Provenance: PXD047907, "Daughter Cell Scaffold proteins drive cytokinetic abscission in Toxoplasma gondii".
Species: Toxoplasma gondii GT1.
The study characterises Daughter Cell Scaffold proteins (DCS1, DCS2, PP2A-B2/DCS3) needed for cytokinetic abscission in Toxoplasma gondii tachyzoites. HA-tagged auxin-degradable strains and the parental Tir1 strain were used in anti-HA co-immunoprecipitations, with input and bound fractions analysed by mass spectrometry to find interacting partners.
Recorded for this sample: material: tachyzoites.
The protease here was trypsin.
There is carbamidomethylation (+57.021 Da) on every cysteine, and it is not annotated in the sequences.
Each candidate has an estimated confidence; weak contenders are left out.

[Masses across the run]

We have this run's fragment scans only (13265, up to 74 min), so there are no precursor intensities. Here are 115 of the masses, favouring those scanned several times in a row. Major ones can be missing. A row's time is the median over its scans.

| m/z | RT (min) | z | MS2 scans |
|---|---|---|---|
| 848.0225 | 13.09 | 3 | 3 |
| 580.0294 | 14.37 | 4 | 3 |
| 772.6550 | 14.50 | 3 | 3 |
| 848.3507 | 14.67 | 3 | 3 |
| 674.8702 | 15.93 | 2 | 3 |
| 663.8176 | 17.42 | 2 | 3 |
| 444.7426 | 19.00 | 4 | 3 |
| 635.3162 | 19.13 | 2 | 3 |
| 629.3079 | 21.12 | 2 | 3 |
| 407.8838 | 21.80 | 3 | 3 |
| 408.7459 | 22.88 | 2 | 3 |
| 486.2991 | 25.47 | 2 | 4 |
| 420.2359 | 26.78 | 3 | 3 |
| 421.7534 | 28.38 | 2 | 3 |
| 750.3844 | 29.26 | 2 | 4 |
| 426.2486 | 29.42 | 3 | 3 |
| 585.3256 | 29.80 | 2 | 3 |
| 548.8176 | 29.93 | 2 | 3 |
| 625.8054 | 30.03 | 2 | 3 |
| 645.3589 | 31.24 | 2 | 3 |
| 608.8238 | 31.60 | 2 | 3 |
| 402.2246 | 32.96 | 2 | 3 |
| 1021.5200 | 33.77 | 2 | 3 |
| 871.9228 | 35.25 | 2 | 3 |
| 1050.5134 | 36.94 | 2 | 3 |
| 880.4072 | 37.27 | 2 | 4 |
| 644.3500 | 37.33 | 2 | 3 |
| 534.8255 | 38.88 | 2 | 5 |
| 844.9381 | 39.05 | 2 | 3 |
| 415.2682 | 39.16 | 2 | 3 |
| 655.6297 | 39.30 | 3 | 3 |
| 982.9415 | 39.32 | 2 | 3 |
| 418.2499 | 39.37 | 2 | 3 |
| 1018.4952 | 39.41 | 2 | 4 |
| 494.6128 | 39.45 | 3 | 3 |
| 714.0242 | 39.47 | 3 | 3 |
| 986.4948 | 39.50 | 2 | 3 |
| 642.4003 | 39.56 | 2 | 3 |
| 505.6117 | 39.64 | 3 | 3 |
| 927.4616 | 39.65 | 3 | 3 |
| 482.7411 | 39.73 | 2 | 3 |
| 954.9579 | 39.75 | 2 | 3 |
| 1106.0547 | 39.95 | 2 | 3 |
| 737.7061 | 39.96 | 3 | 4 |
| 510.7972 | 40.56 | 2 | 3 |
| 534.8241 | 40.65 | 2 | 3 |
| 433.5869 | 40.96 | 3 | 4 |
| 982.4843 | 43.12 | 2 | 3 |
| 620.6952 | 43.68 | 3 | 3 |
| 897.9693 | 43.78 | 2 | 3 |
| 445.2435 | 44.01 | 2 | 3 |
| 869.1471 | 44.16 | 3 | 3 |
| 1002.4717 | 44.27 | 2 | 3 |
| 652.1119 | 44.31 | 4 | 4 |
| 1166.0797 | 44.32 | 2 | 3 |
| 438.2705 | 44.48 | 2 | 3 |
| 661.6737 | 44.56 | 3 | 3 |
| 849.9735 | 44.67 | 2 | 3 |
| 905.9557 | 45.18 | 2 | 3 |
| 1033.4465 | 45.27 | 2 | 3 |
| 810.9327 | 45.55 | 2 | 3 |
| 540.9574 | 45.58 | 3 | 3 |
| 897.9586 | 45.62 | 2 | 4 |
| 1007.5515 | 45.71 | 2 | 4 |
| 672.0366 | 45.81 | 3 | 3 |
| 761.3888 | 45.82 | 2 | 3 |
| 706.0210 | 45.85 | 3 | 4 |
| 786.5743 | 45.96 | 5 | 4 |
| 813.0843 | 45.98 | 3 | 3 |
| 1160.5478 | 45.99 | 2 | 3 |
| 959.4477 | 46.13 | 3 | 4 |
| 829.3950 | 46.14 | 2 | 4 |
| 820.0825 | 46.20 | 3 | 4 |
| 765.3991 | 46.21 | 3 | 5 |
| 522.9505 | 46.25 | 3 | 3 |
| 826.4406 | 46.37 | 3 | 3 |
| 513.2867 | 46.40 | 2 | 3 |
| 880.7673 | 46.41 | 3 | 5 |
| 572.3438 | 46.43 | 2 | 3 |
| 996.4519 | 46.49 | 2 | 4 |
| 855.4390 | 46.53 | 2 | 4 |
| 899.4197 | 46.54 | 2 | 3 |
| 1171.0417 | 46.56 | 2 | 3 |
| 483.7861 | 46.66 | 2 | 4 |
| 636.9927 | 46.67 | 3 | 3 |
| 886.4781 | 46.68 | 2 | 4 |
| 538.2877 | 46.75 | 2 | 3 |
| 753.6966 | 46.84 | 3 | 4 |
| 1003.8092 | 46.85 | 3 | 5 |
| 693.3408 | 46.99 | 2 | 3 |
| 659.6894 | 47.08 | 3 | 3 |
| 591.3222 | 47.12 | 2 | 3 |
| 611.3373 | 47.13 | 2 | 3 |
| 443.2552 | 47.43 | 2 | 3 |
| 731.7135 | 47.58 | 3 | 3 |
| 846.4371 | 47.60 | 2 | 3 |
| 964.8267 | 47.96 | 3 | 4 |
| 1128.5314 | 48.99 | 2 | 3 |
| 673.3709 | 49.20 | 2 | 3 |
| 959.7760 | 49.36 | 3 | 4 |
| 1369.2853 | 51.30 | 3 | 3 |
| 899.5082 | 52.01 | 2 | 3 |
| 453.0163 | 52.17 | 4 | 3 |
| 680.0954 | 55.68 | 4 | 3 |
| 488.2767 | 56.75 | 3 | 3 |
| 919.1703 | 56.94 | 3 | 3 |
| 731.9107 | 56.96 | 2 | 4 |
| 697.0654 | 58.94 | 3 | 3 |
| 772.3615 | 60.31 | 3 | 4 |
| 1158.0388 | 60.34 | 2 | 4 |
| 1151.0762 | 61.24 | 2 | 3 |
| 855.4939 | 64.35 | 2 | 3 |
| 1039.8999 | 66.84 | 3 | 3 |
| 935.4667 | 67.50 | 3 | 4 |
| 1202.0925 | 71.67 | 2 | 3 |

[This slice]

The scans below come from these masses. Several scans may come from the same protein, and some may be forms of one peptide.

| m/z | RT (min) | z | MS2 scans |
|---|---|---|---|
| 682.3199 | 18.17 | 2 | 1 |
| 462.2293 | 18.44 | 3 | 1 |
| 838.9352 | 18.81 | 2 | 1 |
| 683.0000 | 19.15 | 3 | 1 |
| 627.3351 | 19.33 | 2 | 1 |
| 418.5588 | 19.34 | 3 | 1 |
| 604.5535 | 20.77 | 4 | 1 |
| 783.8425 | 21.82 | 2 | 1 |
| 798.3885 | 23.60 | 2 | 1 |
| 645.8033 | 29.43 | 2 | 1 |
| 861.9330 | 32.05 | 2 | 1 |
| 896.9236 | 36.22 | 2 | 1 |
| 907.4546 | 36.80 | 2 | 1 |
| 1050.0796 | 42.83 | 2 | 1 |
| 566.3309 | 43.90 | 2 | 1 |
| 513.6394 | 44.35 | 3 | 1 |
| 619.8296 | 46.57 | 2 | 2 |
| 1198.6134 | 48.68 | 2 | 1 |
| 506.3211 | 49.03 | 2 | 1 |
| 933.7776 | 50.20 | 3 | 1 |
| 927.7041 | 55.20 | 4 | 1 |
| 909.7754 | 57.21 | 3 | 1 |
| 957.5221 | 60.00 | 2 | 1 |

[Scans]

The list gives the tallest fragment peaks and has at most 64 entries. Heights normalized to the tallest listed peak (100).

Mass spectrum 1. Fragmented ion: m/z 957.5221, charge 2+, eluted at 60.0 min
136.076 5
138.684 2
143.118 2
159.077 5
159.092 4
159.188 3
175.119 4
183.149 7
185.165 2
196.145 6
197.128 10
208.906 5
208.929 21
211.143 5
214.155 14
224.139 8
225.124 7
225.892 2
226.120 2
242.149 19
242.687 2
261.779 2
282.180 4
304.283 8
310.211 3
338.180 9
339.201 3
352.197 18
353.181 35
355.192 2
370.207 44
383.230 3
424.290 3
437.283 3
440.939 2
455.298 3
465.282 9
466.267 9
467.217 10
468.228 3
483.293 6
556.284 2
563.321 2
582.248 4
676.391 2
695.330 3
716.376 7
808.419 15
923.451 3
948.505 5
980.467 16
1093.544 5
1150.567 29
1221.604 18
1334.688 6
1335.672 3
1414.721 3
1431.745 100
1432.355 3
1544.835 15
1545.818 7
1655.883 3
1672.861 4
Best candidate: QLQLPLAGLGDLLDEYR, probability 0.99
Fragment matches:
- y13, 1431.745
- b3, 370.207
- b3-17, 353.181
- y10, 1150.567
- b2, 242.149
- y11, 1221.604
- b3-18, 352.197
- y8, 980.467
- y14, 1544.835
- y6, 808.419
- a2, 214.155
- y3, 467.217
- b4-18, 465.282
- b4-17, 466.267
- y2, 338.180
- b2-18, 224.139
- y13^2, 716.376
- internal-LP-28, 183.149
- b2-17, 225.124
- y12, 1334.688
- b4, 483.293
- p-18^2, 948.505
- internal-LP, 211.143
- y9, 1093.544
- immonium Y, 136.076
- y1, 175.119
- y4, 582.248
- internal-PLA, 282.180
- y15, 1672.861
- y13-17, 1414.721
- y7, 923.451
- y15-17, 1655.883
- a4, 455.298
- y5, 695.330
- internal-QLP, 339.201
- b6-17, 676.391
- b5-17, 563.321

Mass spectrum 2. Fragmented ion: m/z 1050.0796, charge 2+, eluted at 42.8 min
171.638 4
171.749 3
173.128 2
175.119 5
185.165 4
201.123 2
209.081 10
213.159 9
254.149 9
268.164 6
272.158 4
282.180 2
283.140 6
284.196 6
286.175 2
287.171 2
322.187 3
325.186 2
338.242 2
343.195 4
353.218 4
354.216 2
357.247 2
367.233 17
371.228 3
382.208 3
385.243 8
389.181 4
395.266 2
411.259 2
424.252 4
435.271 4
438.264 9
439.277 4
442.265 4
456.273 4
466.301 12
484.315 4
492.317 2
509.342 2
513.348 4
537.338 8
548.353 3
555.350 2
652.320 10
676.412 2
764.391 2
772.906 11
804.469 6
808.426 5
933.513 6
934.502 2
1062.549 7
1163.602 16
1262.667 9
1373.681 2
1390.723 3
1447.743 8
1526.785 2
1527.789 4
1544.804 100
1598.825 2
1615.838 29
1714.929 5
Best candidate: VLATVAPGQVTEEQQLLFR, probability 0.99
Fragment matches:
- y13, 1544.804
- y14, 1615.838
- b4-18, 367.233
- y9, 1163.602
- b5-18, 466.301
- y13^2, 772.906
- y10, 1262.667
- b2, 213.159
- internal-ATV-18, 254.149
- y12, 1447.743
- b6-18, 537.338
- b4, 385.243
- y8, 1062.549
- internal-PGQ, 283.140
- internal-VAP, 268.164
- b3, 284.196
- y7, 933.513
- y6, 804.469
- y14^2, 808.426
- y15, 1714.929
- y1, 175.119
- a2, 185.165
- internal-ATV, 272.158
- b5, 484.315
- y3, 435.271
- y13-17, 1527.789
- internal-ATVA, 343.195
- internal-PGQV, 382.208
- y2, 322.187
- y11, 1390.723
- y4, 548.353
- y13-17^2, 764.391
- internal-LAT, 286.175
- internal-VAPG, 325.186
- internal-TV-28, 173.128
- y14-17, 1598.825
- a4, 357.247
- b6, 555.350
- y5, 676.412
- internal-TV, 201.123
- y13-18, 1526.785

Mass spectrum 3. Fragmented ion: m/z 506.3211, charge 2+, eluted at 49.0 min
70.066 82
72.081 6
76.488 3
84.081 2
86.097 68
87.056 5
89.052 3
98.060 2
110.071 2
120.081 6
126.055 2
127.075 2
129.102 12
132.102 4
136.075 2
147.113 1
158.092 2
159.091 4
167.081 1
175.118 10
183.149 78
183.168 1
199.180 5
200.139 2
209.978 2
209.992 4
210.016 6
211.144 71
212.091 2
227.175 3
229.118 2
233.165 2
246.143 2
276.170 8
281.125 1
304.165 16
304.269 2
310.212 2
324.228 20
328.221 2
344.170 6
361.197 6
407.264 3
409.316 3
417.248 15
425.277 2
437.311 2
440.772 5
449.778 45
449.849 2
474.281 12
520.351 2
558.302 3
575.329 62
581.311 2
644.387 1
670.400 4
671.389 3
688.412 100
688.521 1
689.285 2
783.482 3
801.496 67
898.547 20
Best candidate: LPLLTLWR, probability 0.99
Fragment matches:
- y5, 688.412
- immonium P, 70.066
- a2, 183.149
- b2, 211.144
- immonium L/I, 86.097
- y6, 801.496
- y4, 575.329
- y7^2, 449.778
- b3, 324.228
- y7, 898.547
- y3, 474.281
- y1, 175.118
- y2, 361.197
- y2-17, 344.170
- y7-18^2, 440.772
- internal-LL-28, 199.180
- y5-18, 670.400
- immonium W, 159.091
- internal-LL, 227.175
- a4, 409.316
- y6-18, 783.482
- y5-17, 671.389
- y4-17, 558.302
- internal-LLT-18, 310.212
- y1-17, 158.092
- b4, 437.311
- b5-18, 520.351
- internal-PLLT, 425.277
- internal-LLT, 328.221

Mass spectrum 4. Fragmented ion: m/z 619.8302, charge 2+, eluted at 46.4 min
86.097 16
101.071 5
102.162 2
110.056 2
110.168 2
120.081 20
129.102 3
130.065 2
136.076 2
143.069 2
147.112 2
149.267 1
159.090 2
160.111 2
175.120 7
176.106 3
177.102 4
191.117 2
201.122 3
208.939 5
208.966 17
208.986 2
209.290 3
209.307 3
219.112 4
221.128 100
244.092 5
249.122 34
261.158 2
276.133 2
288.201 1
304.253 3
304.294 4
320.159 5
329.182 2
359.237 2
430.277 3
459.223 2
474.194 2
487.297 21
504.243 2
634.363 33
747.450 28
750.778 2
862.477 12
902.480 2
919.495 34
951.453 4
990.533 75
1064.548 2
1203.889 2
Best candidate: TFAGDLFGAALR, probability 0.99
Fragment matches:
- a2, 221.128
- y10, 990.533
- y9, 919.495
- b2, 249.122
- y6, 634.363
- y7, 747.450
- y5, 487.297
- immonium F, 120.081
- immonium L/I, 86.097
- y8, 862.477
- y1, 175.120
- internal-AGD, 244.092
- b3, 320.159
- internal-FA, 219.112
- b10, 951.453
- y4, 430.277
- y3, 359.237
- b5-18, 474.194
- internal-FA-28, 191.117
- b11, 1064.548
- internal-LF, 261.158
- y9-17, 902.480
- internal-FAG, 276.133
- y2, 288.201

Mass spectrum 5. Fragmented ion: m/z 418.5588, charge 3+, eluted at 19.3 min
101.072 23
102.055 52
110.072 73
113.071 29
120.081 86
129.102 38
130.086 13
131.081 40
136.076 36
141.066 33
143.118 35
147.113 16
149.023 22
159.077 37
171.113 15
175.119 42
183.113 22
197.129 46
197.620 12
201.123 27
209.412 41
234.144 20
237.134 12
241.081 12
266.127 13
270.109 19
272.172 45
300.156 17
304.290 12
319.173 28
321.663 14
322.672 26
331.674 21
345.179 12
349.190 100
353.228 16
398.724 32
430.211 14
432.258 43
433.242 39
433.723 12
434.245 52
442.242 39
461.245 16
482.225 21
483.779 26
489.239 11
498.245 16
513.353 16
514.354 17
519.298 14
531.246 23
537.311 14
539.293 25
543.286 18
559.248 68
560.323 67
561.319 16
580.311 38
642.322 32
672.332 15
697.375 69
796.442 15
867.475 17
Best candidate: GTEVAVHQLGSR, probability 0.99
Fragment matches:
- y6^2, 349.190
- immonium H, 110.072
- y6, 697.375
- y5, 560.323
- immonium E, 102.055
- y8^2, 434.245
- y4, 432.258
- y1, 175.119
- a2, 131.081
- b2, 159.077
- b2-18, 141.066
- y7^2, 398.724
- y3, 319.173
- y9^2, 483.779
- y10-18^2, 539.293
- immonium Q, 101.072
- b3-18, 270.109
- y5-17, 543.286
- y8, 867.475
- internal-EVA, 300.156
- y7, 796.442

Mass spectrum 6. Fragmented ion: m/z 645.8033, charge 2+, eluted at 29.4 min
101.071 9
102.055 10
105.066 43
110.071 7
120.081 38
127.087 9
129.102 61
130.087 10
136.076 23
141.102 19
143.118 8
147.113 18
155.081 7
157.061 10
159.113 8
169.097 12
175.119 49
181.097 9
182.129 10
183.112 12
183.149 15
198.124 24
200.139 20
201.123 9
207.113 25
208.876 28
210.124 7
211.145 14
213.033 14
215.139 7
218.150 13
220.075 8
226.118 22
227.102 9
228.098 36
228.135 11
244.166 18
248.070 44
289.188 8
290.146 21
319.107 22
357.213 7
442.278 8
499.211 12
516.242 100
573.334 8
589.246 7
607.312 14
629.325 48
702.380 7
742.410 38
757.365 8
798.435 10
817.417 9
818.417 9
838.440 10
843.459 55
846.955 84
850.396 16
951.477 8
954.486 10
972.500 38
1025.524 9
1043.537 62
Best candidate: SCAETLLPEDR, probability 0.99
Fragment matches:
- y4, 516.242
- y9, 1043.537
- y7, 843.459
- y1, 175.119
- y5, 629.325
- b2, 248.070
- y8, 972.500
- y6, 742.410
- b3, 319.107
- y2, 290.146
- y4-17, 499.211
- immonium E, 102.055
- y8-18, 954.486
- y9-18, 1025.524
- a2, 220.075

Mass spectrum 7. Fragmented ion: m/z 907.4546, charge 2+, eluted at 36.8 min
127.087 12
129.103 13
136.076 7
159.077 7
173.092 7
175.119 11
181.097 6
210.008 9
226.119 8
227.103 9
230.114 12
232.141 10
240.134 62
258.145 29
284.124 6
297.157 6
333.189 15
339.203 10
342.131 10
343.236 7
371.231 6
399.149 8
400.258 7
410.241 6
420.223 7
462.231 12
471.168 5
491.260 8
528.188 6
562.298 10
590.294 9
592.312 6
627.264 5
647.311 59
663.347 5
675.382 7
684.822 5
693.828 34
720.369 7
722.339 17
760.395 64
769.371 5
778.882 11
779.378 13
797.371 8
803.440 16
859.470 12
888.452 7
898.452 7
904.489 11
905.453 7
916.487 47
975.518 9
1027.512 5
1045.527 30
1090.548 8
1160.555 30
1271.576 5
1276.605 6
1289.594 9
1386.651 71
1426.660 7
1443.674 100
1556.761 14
Best candidate: ASVLGPEDEGVLGQETGR, probability 0.99
Fragment matches:
- y14, 1443.674
- y13, 1386.651
- y7, 760.395
- b3-18, 240.134
- y6, 647.311
- y9, 916.487
- y13^2, 693.828
- y11, 1160.555
- y10, 1045.527
- b3, 258.145
- y14^2, 722.339
- y3, 333.189
- y15, 1556.761
- y15^2 M+1, 779.378
- y8, 859.470
- y4, 462.231
- y15^2, 778.882
- y1, 175.119
- internal-PED, 342.131
- y2, 232.141
- y12, 1289.594
- y5, 590.294
- internal-PE, 227.103
- internal-GPED, 399.149
- p-18^2, 898.452
- a4, 343.236
- b2, 159.077
- b5-18, 410.241
- b4, 371.231
- internal-GPE, 284.124
- internal-PEDEGV, 627.264
- b8, 769.371
- y10-18, 1027.512
- y13-18^2, 684.822

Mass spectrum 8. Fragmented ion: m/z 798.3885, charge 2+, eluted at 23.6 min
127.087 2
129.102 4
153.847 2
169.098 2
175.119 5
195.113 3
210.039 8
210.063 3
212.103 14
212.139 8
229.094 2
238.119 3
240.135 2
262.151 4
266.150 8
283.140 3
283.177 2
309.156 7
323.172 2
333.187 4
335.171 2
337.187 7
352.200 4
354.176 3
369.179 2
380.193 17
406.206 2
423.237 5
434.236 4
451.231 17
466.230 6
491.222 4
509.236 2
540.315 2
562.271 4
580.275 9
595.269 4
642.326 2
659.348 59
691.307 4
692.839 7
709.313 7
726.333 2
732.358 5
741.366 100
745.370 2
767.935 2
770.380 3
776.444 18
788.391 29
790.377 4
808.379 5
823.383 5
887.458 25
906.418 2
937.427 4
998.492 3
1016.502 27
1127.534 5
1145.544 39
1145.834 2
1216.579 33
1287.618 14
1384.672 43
Best candidate: GGPPAAEEVEPQTASR, probability 0.99
Fragment matches:
- y14^2, 741.366
- y6, 659.348
- y13, 1384.672
- y10, 1145.544
- y11, 1216.579
- y7, 788.391
- y9, 1016.502
- y8, 887.458
- b5, 380.193
- b6, 451.231
- y12, 1287.618
- b3, 212.103
- b7, 580.275
- internal-PPA, 266.150
- y13^2, 692.839
- b4, 309.156
- internal-PPAA, 337.187
- b8, 709.313
- internal-PPAAE, 466.230
- y1, 175.119
- y14-18^2, 732.358
- b9, 808.379
- a6, 423.237
- y10-18, 1127.534
- y4, 434.236
- internal-PPAAEE, 595.269
- a5, 352.200
- b8-18, 691.307
- y2, 262.151
- b10, 937.427
- y3, 333.187
- b9-18, 790.377
- y9-18, 998.492
- y7-18, 770.380
- internal-PP, 195.113
- internal-PA, 169.098
- y6-17, 642.326
- internal-PAA, 240.135
- internal-PAAE, 369.179
- internal-GPPA, 323.172

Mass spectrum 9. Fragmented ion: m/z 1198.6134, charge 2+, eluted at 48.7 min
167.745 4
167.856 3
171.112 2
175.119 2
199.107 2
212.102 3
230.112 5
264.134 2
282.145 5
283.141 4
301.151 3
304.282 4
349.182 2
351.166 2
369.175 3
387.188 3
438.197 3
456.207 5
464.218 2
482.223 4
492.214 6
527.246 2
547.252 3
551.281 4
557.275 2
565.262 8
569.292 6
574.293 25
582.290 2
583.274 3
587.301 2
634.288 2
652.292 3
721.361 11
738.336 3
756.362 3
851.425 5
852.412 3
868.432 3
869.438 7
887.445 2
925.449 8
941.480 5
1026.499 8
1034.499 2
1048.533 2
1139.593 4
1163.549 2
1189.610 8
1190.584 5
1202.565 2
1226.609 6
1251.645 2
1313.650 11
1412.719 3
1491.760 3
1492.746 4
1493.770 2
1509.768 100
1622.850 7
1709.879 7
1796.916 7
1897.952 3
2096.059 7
Best candidate: QTAPTTSSIPVSSLTGFFPGASSR, probability 0.99
Fragment matches:
- y15, 1509.768
- y6, 574.293
- y7, 721.361
- y13, 1313.650
- y9, 925.449
- y10, 1026.499
- p-18^2, 1189.610
- y17, 1709.879
- y16, 1622.850
- b9-18, 869.438
- y21, 2096.059
- y18, 1796.916
- y12, 1226.609
- b2, 230.112
- y11, 1139.593
- b3-18, 283.141
- b5-17, 482.223
- y15-17, 1492.746
- b6-17, 583.274
- b2-18, 212.102
- internal-PTTS, 387.188
- y15-18, 1491.760
- y19, 1897.952
- y8, 868.432
- y14, 1412.719
- b3, 301.151
- internal-PTTSSI, 587.301
- y1, 175.119
- y3, 349.182
- b9, 887.445
- internal-PT-28, 171.112
- internal-PT, 199.107
- y21^2, 1048.533
- b6-18, 582.290

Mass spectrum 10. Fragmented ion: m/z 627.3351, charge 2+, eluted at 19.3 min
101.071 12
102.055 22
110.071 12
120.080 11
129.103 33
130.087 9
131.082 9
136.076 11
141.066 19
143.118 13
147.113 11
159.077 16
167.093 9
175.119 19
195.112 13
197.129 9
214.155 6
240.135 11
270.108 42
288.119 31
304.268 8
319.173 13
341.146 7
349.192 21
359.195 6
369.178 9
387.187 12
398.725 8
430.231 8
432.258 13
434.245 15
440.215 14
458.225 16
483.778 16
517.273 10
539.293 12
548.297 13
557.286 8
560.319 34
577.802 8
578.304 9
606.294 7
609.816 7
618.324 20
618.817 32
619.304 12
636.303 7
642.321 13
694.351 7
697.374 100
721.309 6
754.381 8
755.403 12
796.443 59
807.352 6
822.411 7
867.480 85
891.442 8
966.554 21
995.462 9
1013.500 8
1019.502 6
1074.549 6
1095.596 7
The same neutral mass as scan 5, at another charge and at about the same time. Recurring here: that scan's y5, y6, y6^2, y7, y7^2, y8, y8^2 and y9^2.
Best candidate: GTEVAVHQLGSR, probability 0.99
Fragment matches:
- y6, 697.374
- y8, 867.480
- y7, 796.443
- b3-18, 270.108
- y5, 560.319
- p-17^2, 618.817
- b3, 288.119
- immonium E, 102.055
- y6^2, 349.192
- y9, 966.554
- p-18^2, 618.324
- b2-18, 141.066
- y1, 175.119
- b5, 458.225
- b2, 159.077
- y9^2, 483.778
- y8^2, 434.245
- b5-18, 440.215
- y4, 432.258
- y3, 319.173
- y10^2, 548.297
- immonium H, 110.071
- immonium Q, 101.071
- b4, 387.187
- b4-18, 369.178
- a2, 131.082
- y7^2, 398.725
- a5, 430.231
- b8, 822.411
- b7, 694.351
- y10, 1095.596
- a4, 359.195

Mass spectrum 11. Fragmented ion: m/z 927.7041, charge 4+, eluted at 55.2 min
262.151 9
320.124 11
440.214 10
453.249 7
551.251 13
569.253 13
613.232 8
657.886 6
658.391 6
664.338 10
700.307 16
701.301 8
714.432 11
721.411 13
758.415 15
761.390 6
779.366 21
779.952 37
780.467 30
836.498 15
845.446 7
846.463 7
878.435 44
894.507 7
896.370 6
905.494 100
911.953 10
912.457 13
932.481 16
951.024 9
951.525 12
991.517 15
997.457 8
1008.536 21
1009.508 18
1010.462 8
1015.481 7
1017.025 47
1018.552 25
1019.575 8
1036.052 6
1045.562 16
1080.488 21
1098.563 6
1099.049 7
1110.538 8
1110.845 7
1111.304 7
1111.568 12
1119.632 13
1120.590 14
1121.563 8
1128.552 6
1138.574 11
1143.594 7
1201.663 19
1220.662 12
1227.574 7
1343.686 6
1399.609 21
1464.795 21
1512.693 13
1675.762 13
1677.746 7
Best candidate: CDLSHPWLAFGDLYPLGGDEPFTTLPSPQHLAR, probability 0.90
Fragment matches:
- y8, 905.494
- y19^2, 1017.025
- b9, 1080.488
- y13, 1464.795
- b12, 1399.609
- b12^2, 700.307
- b13, 1512.693
- b14, 1675.762
- internal-PLGGDE, 569.253
- y17^2 M+1, 912.457
- y10, 1119.632
- y6, 721.411
- y11, 1220.662
- internal-FGD, 320.124
- internal-PLGGD, 440.214
- y17^2, 911.953
- b5, 613.232
- y8^2, 453.249
- b10, 1227.574
- b7, 896.370
- y20^2, 1098.563

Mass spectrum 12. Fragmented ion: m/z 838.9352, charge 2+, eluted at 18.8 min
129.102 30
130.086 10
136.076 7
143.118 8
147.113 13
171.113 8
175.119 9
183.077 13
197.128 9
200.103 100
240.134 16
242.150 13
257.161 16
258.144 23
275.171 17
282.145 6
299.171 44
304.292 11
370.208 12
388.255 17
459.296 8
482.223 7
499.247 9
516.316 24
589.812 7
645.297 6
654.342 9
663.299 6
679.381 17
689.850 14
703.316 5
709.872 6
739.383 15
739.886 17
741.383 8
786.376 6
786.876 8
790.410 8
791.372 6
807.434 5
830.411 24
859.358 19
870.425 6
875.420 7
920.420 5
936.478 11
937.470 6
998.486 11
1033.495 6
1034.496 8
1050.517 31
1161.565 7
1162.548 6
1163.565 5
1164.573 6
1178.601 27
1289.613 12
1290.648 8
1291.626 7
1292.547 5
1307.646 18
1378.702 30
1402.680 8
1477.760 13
Best candidate: AQVAEKNEQYGALQK, probability 0.99
Fragment matches:
- b2, 200.103
- b3, 299.171
- y9, 1050.517
- y1-18, 129.102
- y12, 1378.702
- y10, 1178.601
- y5, 516.316
- p-17^2, 830.411
- y2-17, 258.144
- y11, 1307.646
- y6, 679.381
- y13^2 M+1, 739.886
- y2, 275.171
- y3, 388.255
- y2-18, 257.161
- y13^2, 739.383
- y12^2, 689.850
- b2-17, 183.077
- y13, 1477.760
- internal-LQ, 242.150
- y1, 147.113
- b4, 370.208
- b12, 1289.613
- y8, 936.478
- b9, 998.486
- y1-17, 130.086
- y11^2, 654.342
- b5, 499.247
- b13, 1402.680
- y4, 459.296
- internal-VA-28, 143.118
- y7-17, 790.410
- internal-VA, 171.113
- b7, 741.383
- y11-17, 1290.648
- y9-17 M+1, 1034.496
- immonium Y, 136.076
- y10^2, 589.812
- b10, 1161.565
- b5-17, 482.223
- b12^2, 645.297
- y9-17, 1033.495
- b8, 870.425
- b3-17, 282.145
- y7, 807.434

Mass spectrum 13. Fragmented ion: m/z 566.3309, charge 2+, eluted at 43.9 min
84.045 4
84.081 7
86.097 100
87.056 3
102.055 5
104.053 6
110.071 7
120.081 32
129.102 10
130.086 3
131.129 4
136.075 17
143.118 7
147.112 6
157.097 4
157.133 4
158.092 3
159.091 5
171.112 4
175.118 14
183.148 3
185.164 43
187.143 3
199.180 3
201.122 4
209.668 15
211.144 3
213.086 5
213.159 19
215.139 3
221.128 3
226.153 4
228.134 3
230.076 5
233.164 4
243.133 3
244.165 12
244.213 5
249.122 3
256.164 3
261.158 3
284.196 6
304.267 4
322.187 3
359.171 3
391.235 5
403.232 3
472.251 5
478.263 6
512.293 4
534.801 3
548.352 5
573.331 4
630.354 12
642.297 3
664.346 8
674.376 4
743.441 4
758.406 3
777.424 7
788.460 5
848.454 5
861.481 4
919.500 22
Best candidate: LVAALWSFPK, probability 0.99
Fragment matches:
- immonium L/I, 86.097
- a2, 185.164
- immonium F, 120.081
- y8, 919.500
- b2, 213.159
- y2, 244.165
- y1-18, 129.102
- y5, 664.346
- internal-VA-28, 143.118
- y6, 777.424
- immonium K-17, 84.081
- y4, 478.263
- b3, 284.196
- y1, 147.112
- y3, 391.235
- immonium W, 159.091
- y7, 848.454
- internal-VA, 171.112
- y2-18, 226.153
- y1-17, 130.086
- internal-AAL, 256.164
Probably co-isolated: AAHGYAAYFLGGLLDR (3+, m/z 565.62): y1 175.118, y3 403.232, y5 573.331, y6 630.354, b7 642.297, y7 743.441

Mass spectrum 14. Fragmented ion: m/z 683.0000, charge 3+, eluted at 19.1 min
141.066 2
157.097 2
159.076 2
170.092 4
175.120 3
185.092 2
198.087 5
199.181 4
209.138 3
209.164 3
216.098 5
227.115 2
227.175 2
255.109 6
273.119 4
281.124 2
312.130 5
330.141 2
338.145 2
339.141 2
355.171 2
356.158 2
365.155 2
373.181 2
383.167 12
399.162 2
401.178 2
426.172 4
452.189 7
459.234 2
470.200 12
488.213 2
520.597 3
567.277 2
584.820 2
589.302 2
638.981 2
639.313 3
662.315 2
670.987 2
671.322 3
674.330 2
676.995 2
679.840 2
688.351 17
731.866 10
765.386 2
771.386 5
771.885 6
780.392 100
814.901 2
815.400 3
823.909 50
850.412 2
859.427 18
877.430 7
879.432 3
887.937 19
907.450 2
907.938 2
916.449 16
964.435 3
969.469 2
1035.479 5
Best candidate: GGTGGASPSPTGSRPSLGSSSSR, probability 0.99
Fragment matches:
- y8, 780.392
- y17^2, 823.909
- y19^2, 887.937
- y18^2, 859.427
- y14^2, 688.351
- y20^2, 916.449
- b6-18, 383.167
- b7-18, 470.200
- y15^2, 731.866
- y9, 877.430
- y16-17^2, 771.885
- b4-18, 255.109
- y16-18^2, 771.386
- b5-18, 312.130
- b3-18, 198.087
- b3, 216.098
- b4, 273.119
- y17-17^2, 815.400
- y1, 175.120
- y19-17^2, 879.432
- internal-GT, 159.076
- y12^2, 589.302
- y14-17^2, 679.840
- b7, 488.213
- y17-18^2, 814.901
- a6, 373.181
- y20-17^2, 907.938
- p-18^3, 676.995
- internal-SP-28, 157.097
- b5, 330.141
- b6, 401.178
- internal-GT-18, 141.066
- internal-SP, 185.092
- y20-18^2, 907.450

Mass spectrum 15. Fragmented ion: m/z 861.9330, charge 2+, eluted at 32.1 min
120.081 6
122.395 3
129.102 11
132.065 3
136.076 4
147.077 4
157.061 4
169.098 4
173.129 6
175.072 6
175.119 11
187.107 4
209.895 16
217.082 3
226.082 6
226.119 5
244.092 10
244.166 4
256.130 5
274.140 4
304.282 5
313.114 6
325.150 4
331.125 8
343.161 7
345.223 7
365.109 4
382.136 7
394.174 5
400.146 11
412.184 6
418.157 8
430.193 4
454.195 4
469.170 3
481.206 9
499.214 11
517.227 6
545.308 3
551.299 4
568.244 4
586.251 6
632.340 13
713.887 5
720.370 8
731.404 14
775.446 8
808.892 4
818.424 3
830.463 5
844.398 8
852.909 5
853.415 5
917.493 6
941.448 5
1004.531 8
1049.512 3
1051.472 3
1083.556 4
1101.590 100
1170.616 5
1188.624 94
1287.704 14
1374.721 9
Best candidate: SSSSSVSPSSVVSAEGIR, probability 0.99
Fragment matches:
- y11, 1101.590
- y12, 1188.624
- y7, 731.404
- y13, 1287.704
- y6, 632.340
- y1, 175.119
- b3-18, 244.092
- y14, 1374.721
- b4-18, 331.125
- b5-18, 418.157
- y10, 1004.531
- y3, 345.223
- y9, 917.493
- b2, 175.072
- b6-18, 517.227
- internal-SSV-18, 256.130
- y8, 830.463
- p-17^2, 853.415
- y12-18, 1170.616
- p-18^2, 852.909
- internal-SV, 187.107
- y11^2, 551.299
- a2, 147.077
- b2-18, 157.061
- internal-SSV, 274.140
- internal-SV-18, 169.098
- y17^2, 818.424
- y5, 545.308

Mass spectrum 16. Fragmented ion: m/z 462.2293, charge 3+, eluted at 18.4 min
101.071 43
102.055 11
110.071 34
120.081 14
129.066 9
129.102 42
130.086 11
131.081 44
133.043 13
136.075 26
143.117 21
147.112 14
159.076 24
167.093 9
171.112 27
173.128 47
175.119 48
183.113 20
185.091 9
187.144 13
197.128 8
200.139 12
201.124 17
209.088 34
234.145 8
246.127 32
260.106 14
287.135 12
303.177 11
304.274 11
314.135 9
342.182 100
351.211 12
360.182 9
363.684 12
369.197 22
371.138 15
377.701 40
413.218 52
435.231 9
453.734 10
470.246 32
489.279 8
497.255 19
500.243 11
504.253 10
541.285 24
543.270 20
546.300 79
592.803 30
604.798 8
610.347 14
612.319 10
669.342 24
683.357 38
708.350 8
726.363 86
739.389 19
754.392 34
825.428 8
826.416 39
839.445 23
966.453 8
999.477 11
Best candidate: SAQVCIGGAATGHR, probability 0.99
Fragment matches:
- y8, 726.363
- y1, 175.119
- a2, 131.081
- immonium Q, 101.071
- immonium H, 110.071
- y4, 470.246
- y7, 669.342
- y5, 541.285
- b2, 159.076
- y9, 839.445
- y3, 369.197
- immonium C(cam), 133.043
- y8^2, 363.684
- b3, 287.135
- y10, 999.477
- y10^2, 500.243
- y6, 612.319
- y8-18, 708.350
- y12-18^2, 604.798

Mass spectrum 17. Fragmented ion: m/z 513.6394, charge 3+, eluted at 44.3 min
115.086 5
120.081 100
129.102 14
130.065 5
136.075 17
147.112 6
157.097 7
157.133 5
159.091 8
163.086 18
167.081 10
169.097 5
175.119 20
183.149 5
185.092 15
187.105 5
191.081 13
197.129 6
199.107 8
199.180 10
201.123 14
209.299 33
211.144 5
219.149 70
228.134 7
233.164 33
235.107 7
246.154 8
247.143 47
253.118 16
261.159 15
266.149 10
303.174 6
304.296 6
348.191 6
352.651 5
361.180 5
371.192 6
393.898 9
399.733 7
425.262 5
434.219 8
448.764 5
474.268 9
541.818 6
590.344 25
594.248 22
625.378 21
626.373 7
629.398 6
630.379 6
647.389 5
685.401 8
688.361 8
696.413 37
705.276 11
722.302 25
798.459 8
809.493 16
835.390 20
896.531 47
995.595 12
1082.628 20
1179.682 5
Best candidate: FVLPSVSLALSHLR, probability 0.99
Fragment matches:
- immonium F, 120.081
- a2, 219.149
- b2, 247.143
- y8, 896.531
- y6, 696.413
- y11^2, 590.344
- y5, 625.378
- y1, 175.119
- y10, 1082.628
- y7, 809.493
- internal-PS, 185.092
- internal-SL, 201.123
- y9, 995.595
- internal-PS-18, 167.081
- y11^3, 393.898
- internal-PS-28, 157.097
- internal-PSVS, 371.192
- y10^2, 541.818
- internal-SV-18, 169.097
- y3, 425.262
- internal-SV, 187.105
- internal-LP-28, 183.149
- internal-LP, 211.144
- y8^2, 448.764
- y11, 1179.682

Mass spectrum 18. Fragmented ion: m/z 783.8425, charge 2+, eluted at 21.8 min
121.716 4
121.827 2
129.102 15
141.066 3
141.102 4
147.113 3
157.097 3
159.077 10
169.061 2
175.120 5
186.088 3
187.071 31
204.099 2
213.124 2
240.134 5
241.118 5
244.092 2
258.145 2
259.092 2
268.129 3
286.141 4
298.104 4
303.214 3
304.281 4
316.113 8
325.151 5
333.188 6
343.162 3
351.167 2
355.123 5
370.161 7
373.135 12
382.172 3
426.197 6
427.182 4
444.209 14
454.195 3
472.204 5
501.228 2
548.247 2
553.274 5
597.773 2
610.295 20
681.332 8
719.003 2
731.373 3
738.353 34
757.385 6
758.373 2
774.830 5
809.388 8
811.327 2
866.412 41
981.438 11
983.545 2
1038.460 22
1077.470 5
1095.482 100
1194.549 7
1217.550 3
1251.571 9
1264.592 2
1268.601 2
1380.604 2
Best candidate: GEEGVGGDGAGAGGYGTR, probability 0.99
Fragment matches:
- y13, 1095.482
- y10, 866.412
- y8, 738.353
- b2, 187.071
- y12, 1038.460
- y6, 610.295
- internal-GV-28, 129.102
- a5, 444.209
- b4, 373.135
- y11, 981.438
- a2, 159.077
- y15, 1251.571
- y7, 681.332
- b3, 316.113
- y9, 809.388
- y14, 1194.549
- y3, 333.188
- y13-18, 1077.470
- y5, 553.274
- y1, 175.120
- p-18^2, 774.830
- b5, 472.204
- b4-18, 355.123
- internal-EGV, 286.141
- b3-18, 298.104
- internal-EGV-18, 268.129
- internal-GV, 157.097
- internal-EGVG, 343.162
- b5-18, 454.195
- internal-GAG, 186.088
- internal-DGA, 244.092
- internal-EE, 259.092
- b2-18, 169.061
- y16, 1380.604
- b10-18, 811.327
- y14^2, 597.773
- y13^2, 548.247

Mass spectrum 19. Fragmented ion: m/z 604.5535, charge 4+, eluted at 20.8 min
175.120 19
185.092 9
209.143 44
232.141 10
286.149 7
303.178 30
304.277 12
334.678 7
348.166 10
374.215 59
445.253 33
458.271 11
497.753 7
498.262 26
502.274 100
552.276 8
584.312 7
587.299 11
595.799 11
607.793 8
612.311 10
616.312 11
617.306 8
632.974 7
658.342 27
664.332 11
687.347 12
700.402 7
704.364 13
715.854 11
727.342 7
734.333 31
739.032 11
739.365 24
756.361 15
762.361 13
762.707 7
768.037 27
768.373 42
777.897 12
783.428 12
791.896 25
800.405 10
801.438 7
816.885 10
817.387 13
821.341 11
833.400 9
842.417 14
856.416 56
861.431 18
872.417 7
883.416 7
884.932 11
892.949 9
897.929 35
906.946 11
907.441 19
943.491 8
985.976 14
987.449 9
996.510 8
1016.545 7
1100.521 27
Best candidate: LSTRPVESDDARPSAETTGAAAGR, probability 0.99
Fragment matches:
- y6, 502.274
- y4, 374.215
- b16^2, 856.416
- y23^3 M+1, 768.373
- b17-18^2, 897.929
- y5, 445.253
- y3, 303.178
- y23^3, 768.037
- b10, 1100.521
- y14^2, 658.342
- b15^2, 791.896
- y22^3 M+1, 739.365
- b17^2 M+1, 907.441
- y1, 175.120
- b19^2, 985.976
- y8, 704.364
- y17^2 M+1, 817.387
- b7, 783.428
- y8-17, 687.347
- b4, 458.271
- y15^2, 715.854
- b12^2, 664.332
- y22^3, 739.032
- b17^2, 906.946
- y2, 232.141
- y17^2, 816.885
- internal-PS, 185.092
- y9, 833.400
- y3-17, 286.149

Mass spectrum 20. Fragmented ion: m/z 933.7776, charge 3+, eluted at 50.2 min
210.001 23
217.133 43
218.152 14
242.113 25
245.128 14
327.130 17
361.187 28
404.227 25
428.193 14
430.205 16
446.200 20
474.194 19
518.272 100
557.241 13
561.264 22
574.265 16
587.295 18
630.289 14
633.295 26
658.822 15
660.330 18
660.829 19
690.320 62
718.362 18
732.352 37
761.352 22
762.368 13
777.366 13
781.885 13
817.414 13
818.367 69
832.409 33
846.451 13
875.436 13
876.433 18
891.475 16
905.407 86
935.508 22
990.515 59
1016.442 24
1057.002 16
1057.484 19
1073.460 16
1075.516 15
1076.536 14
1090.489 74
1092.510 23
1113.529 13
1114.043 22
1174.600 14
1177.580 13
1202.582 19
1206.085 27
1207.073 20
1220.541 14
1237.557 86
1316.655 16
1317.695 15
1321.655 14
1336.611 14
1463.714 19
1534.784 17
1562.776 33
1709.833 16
Best candidate: unassigned

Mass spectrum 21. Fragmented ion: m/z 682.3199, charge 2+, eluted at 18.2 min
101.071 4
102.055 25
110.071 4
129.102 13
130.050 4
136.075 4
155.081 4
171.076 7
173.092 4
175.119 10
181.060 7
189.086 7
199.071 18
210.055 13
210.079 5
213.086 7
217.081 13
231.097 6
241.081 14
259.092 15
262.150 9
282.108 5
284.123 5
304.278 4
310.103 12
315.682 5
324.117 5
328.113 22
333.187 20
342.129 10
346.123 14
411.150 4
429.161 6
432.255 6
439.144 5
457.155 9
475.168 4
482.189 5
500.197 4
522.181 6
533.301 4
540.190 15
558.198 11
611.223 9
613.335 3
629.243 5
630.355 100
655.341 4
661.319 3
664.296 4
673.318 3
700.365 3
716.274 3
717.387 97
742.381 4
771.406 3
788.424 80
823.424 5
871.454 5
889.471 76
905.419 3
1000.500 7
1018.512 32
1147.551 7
Best candidate: ESEETASPTVASR, probability 0.99
Fragment matches:
- y6, 630.355
- y7, 717.387
- y8, 788.424
- y9, 889.471
- y10, 1018.512
- a1, 102.055
- b3-18, 328.113
- y3, 333.187
- b2-18, 199.071
- internal-EE, 259.092
- b3, 346.123
- internal-EE-18, 241.081
- b2, 217.081
- b5-18, 558.198
- y1, 175.119
- y2, 262.150
- b4-18, 457.155
- a2, 189.086
- internal-ET-18, 213.086
- y11, 1147.551
- y10-18, 1000.500
- internal-ET, 231.097
- y4, 432.255
- b6-18, 629.243
- y9-18, 871.454
- y6^2, 315.682
- y5, 533.301
- b4, 475.168
- internal-TA-18, 155.081
- internal-TA, 173.092
- p-18^2, 673.318
- y7-17, 700.365
- b7-18, 716.274

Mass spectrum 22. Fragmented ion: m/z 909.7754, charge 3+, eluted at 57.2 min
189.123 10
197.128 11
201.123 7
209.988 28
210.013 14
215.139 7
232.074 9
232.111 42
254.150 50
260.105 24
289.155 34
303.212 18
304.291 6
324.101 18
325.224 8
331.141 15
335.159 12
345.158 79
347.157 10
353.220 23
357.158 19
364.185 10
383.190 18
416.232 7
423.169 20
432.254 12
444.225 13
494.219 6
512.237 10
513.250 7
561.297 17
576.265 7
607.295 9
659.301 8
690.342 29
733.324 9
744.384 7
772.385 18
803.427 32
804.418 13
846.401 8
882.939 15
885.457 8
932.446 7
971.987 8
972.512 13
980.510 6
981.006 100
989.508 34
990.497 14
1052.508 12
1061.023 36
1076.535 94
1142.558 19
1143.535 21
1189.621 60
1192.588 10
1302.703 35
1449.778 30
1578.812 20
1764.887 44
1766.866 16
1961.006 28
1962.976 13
Best candidate: LACVYCPVGEEFLLSWLEEEKR, probability 0.99
Fragment matches:
- y16^2, 981.006
- y8, 1076.535
- b3, 345.158
- y9, 1189.621
- internal-PVG, 254.150
- y14, 1764.887
- internal-CV-28, 232.111
- y17^2, 1061.023
- y10, 1302.703
- y7, 989.508
- y6, 803.427
- y11, 1449.778
- y5, 690.342
- y16, 1961.006
- internal-CV, 260.105
- y12, 1578.812
- internal-CVY, 423.169
- y18^2, 1142.558
- internal-CPV, 357.158
- y2, 303.212
- internal-PVGE, 383.190
- internal-YC, 324.101
- y4, 561.297
- y14^2, 882.939
- internal-ACV, 331.141
- b4, 444.225
- y17-17^2, 1052.508
- y3, 432.254
- internal-PV, 197.128
- internal-PVGEE, 512.237
- b5, 607.295
- internal-AC, 232.074
- internal-PVGEEF, 659.301
- y16-18^2, 971.987
- a4, 416.232
- internal-LS, 201.123

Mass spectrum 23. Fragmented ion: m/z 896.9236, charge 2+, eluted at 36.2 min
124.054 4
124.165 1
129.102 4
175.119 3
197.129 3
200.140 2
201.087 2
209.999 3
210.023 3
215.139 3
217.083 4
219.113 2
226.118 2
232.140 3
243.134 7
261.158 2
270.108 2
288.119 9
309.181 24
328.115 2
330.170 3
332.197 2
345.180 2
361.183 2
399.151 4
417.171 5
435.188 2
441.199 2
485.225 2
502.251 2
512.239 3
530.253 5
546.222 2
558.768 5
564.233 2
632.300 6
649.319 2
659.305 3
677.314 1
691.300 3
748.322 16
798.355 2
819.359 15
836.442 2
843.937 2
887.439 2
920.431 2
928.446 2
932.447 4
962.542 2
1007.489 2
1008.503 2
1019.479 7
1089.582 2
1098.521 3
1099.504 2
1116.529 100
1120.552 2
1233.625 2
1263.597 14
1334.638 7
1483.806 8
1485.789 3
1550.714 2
Best candidate: LESEAFPSLAGGGSEEGR, probability 0.99
Fragment matches:
- y12, 1116.529
- y8, 748.322
- y9, 819.359
- y13, 1263.597
- internal-SEA, 288.119
- y14, 1334.638
- y11, 1019.479
- b2, 243.134
- y13^2, 632.300
- y12^2, 558.768
- y10, 932.447
- internal-ES, 217.083
- b6-18, 659.305
- y12-18, 1098.521
- a2, 215.139
- b3, 330.170
- y7, 691.300
- y2, 232.140
- y1, 175.119
- b5-18, 512.239
- y16, 1550.714
- y12-17, 1099.504
- internal-SEA-18, 270.108
- internal-EA, 201.087
- a6, 649.319
- y3, 361.183
- internal-SEAF, 435.188
- internal-AF, 219.113
- b4-18, 441.199
- b6, 677.314

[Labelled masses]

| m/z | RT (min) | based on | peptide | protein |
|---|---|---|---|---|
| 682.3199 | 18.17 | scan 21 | ESEETASPTVASR | RNA recognition motif-containing protein (S7UPU2) |
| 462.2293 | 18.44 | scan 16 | SAQVCIGGAATGHR | GYF domain-containing protein (S7ULJ6) |
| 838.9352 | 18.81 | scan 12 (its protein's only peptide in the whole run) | AQVAEKNEQYGALQK | At4g15545-like C-terminal domain-containing protein (A0A125YIY9) (rests on one peptide) |
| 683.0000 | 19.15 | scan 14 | GGTGGASPSPTGSRPSLGSSSSR | GYF domain-containing protein (S7ULJ6) |
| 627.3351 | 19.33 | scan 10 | GTEVAVHQLGSR | GYF domain-containing protein (S7ULJ6) |
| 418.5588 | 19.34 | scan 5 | GTEVAVHQLGSR | GYF domain-containing protein (S7ULJ6) |
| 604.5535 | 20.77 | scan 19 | LSTRPVESDDARPSAETTGAAAGR | RNA recognition motif-containing protein (S7UPU2) |
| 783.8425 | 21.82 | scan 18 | GEEGVGGDGAGAGGYGTR | GYF domain-containing protein (S7ULJ6) |
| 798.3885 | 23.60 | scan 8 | GGPPAAEEVEPQTASR | GYF domain-containing protein (S7ULJ6) |
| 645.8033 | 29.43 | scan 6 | SCAETLLPEDR | GYF domain-containing protein (S7ULJ6) |
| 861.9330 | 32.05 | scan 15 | SSSSSVSPSSVVSAEGIR | RNA recognition motif-containing protein (S7UPU2) |
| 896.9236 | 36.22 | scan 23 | LESEAFPSLAGGGSEEGR | GYF domain-containing protein (S7ULJ6) |
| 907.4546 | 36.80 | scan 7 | ASVLGPEDEGVLGQETGR | GYF domain-containing protein (S7ULJ6) |
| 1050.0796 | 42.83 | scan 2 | VLATVAPGQVTEEQQLLFR | GYF domain-containing protein (S7ULJ6) |
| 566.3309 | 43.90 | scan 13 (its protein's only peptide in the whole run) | LVAALWSFPK | RING-type domain-containing protein (S7UQ35) (rests on one peptide) |
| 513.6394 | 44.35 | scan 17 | FVLPSVSLALSHLR | RNA recognition motif-containing protein (S7UPU2) |
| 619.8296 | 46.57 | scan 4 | TFAGDLFGAALR | GYF domain-containing protein (S7ULJ6) |
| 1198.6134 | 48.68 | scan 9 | QTAPTTSSIPVSSLTGFFPGASSR | GYF domain-containing protein (S7ULJ6) |
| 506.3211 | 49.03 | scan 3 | LPLLTLWR | GYF domain-containing protein (S7ULJ6) |
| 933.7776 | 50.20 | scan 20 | unlabelled | - |
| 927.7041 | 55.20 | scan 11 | CDLSHPWLAFGDLYPLGGDEPFTTLPSPQHLAR | GYF domain-containing protein (S7ULJ6) |
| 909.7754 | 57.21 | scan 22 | LACVYCPVGEEFLLSWLEEEKR | RNA recognition motif-containing protein (S7UPU2) |
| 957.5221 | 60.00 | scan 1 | QLQLPLAGLGDLLDEYR | RNA recognition motif-containing protein (S7UPU2) |

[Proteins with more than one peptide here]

- Scans 1, 15, 17, 19, 21 and 22: 6 peptides of RNA recognition motif-containing protein (TGGT1_292200, S7UPU2). These scans cover residues 114-135, 173-186, 204-221, 309-325, 452-475 and 851-863 of its 2069 residues.
- Scans 2, 3, 4, 5, 6, 7, 8, 9, 10, 11, 14, 16, 18 and 23: 13 peptides of GYF domain-containing protein (TGGT1_298610, S7ULJ6). These scans cover residues 136-159, 232-266, 328-335, 348-366, 738-755, 780-797, 1406-1417, 1521-1553, 1669-1693, 1705-1722 and 1825-1840 of its 2331 residues.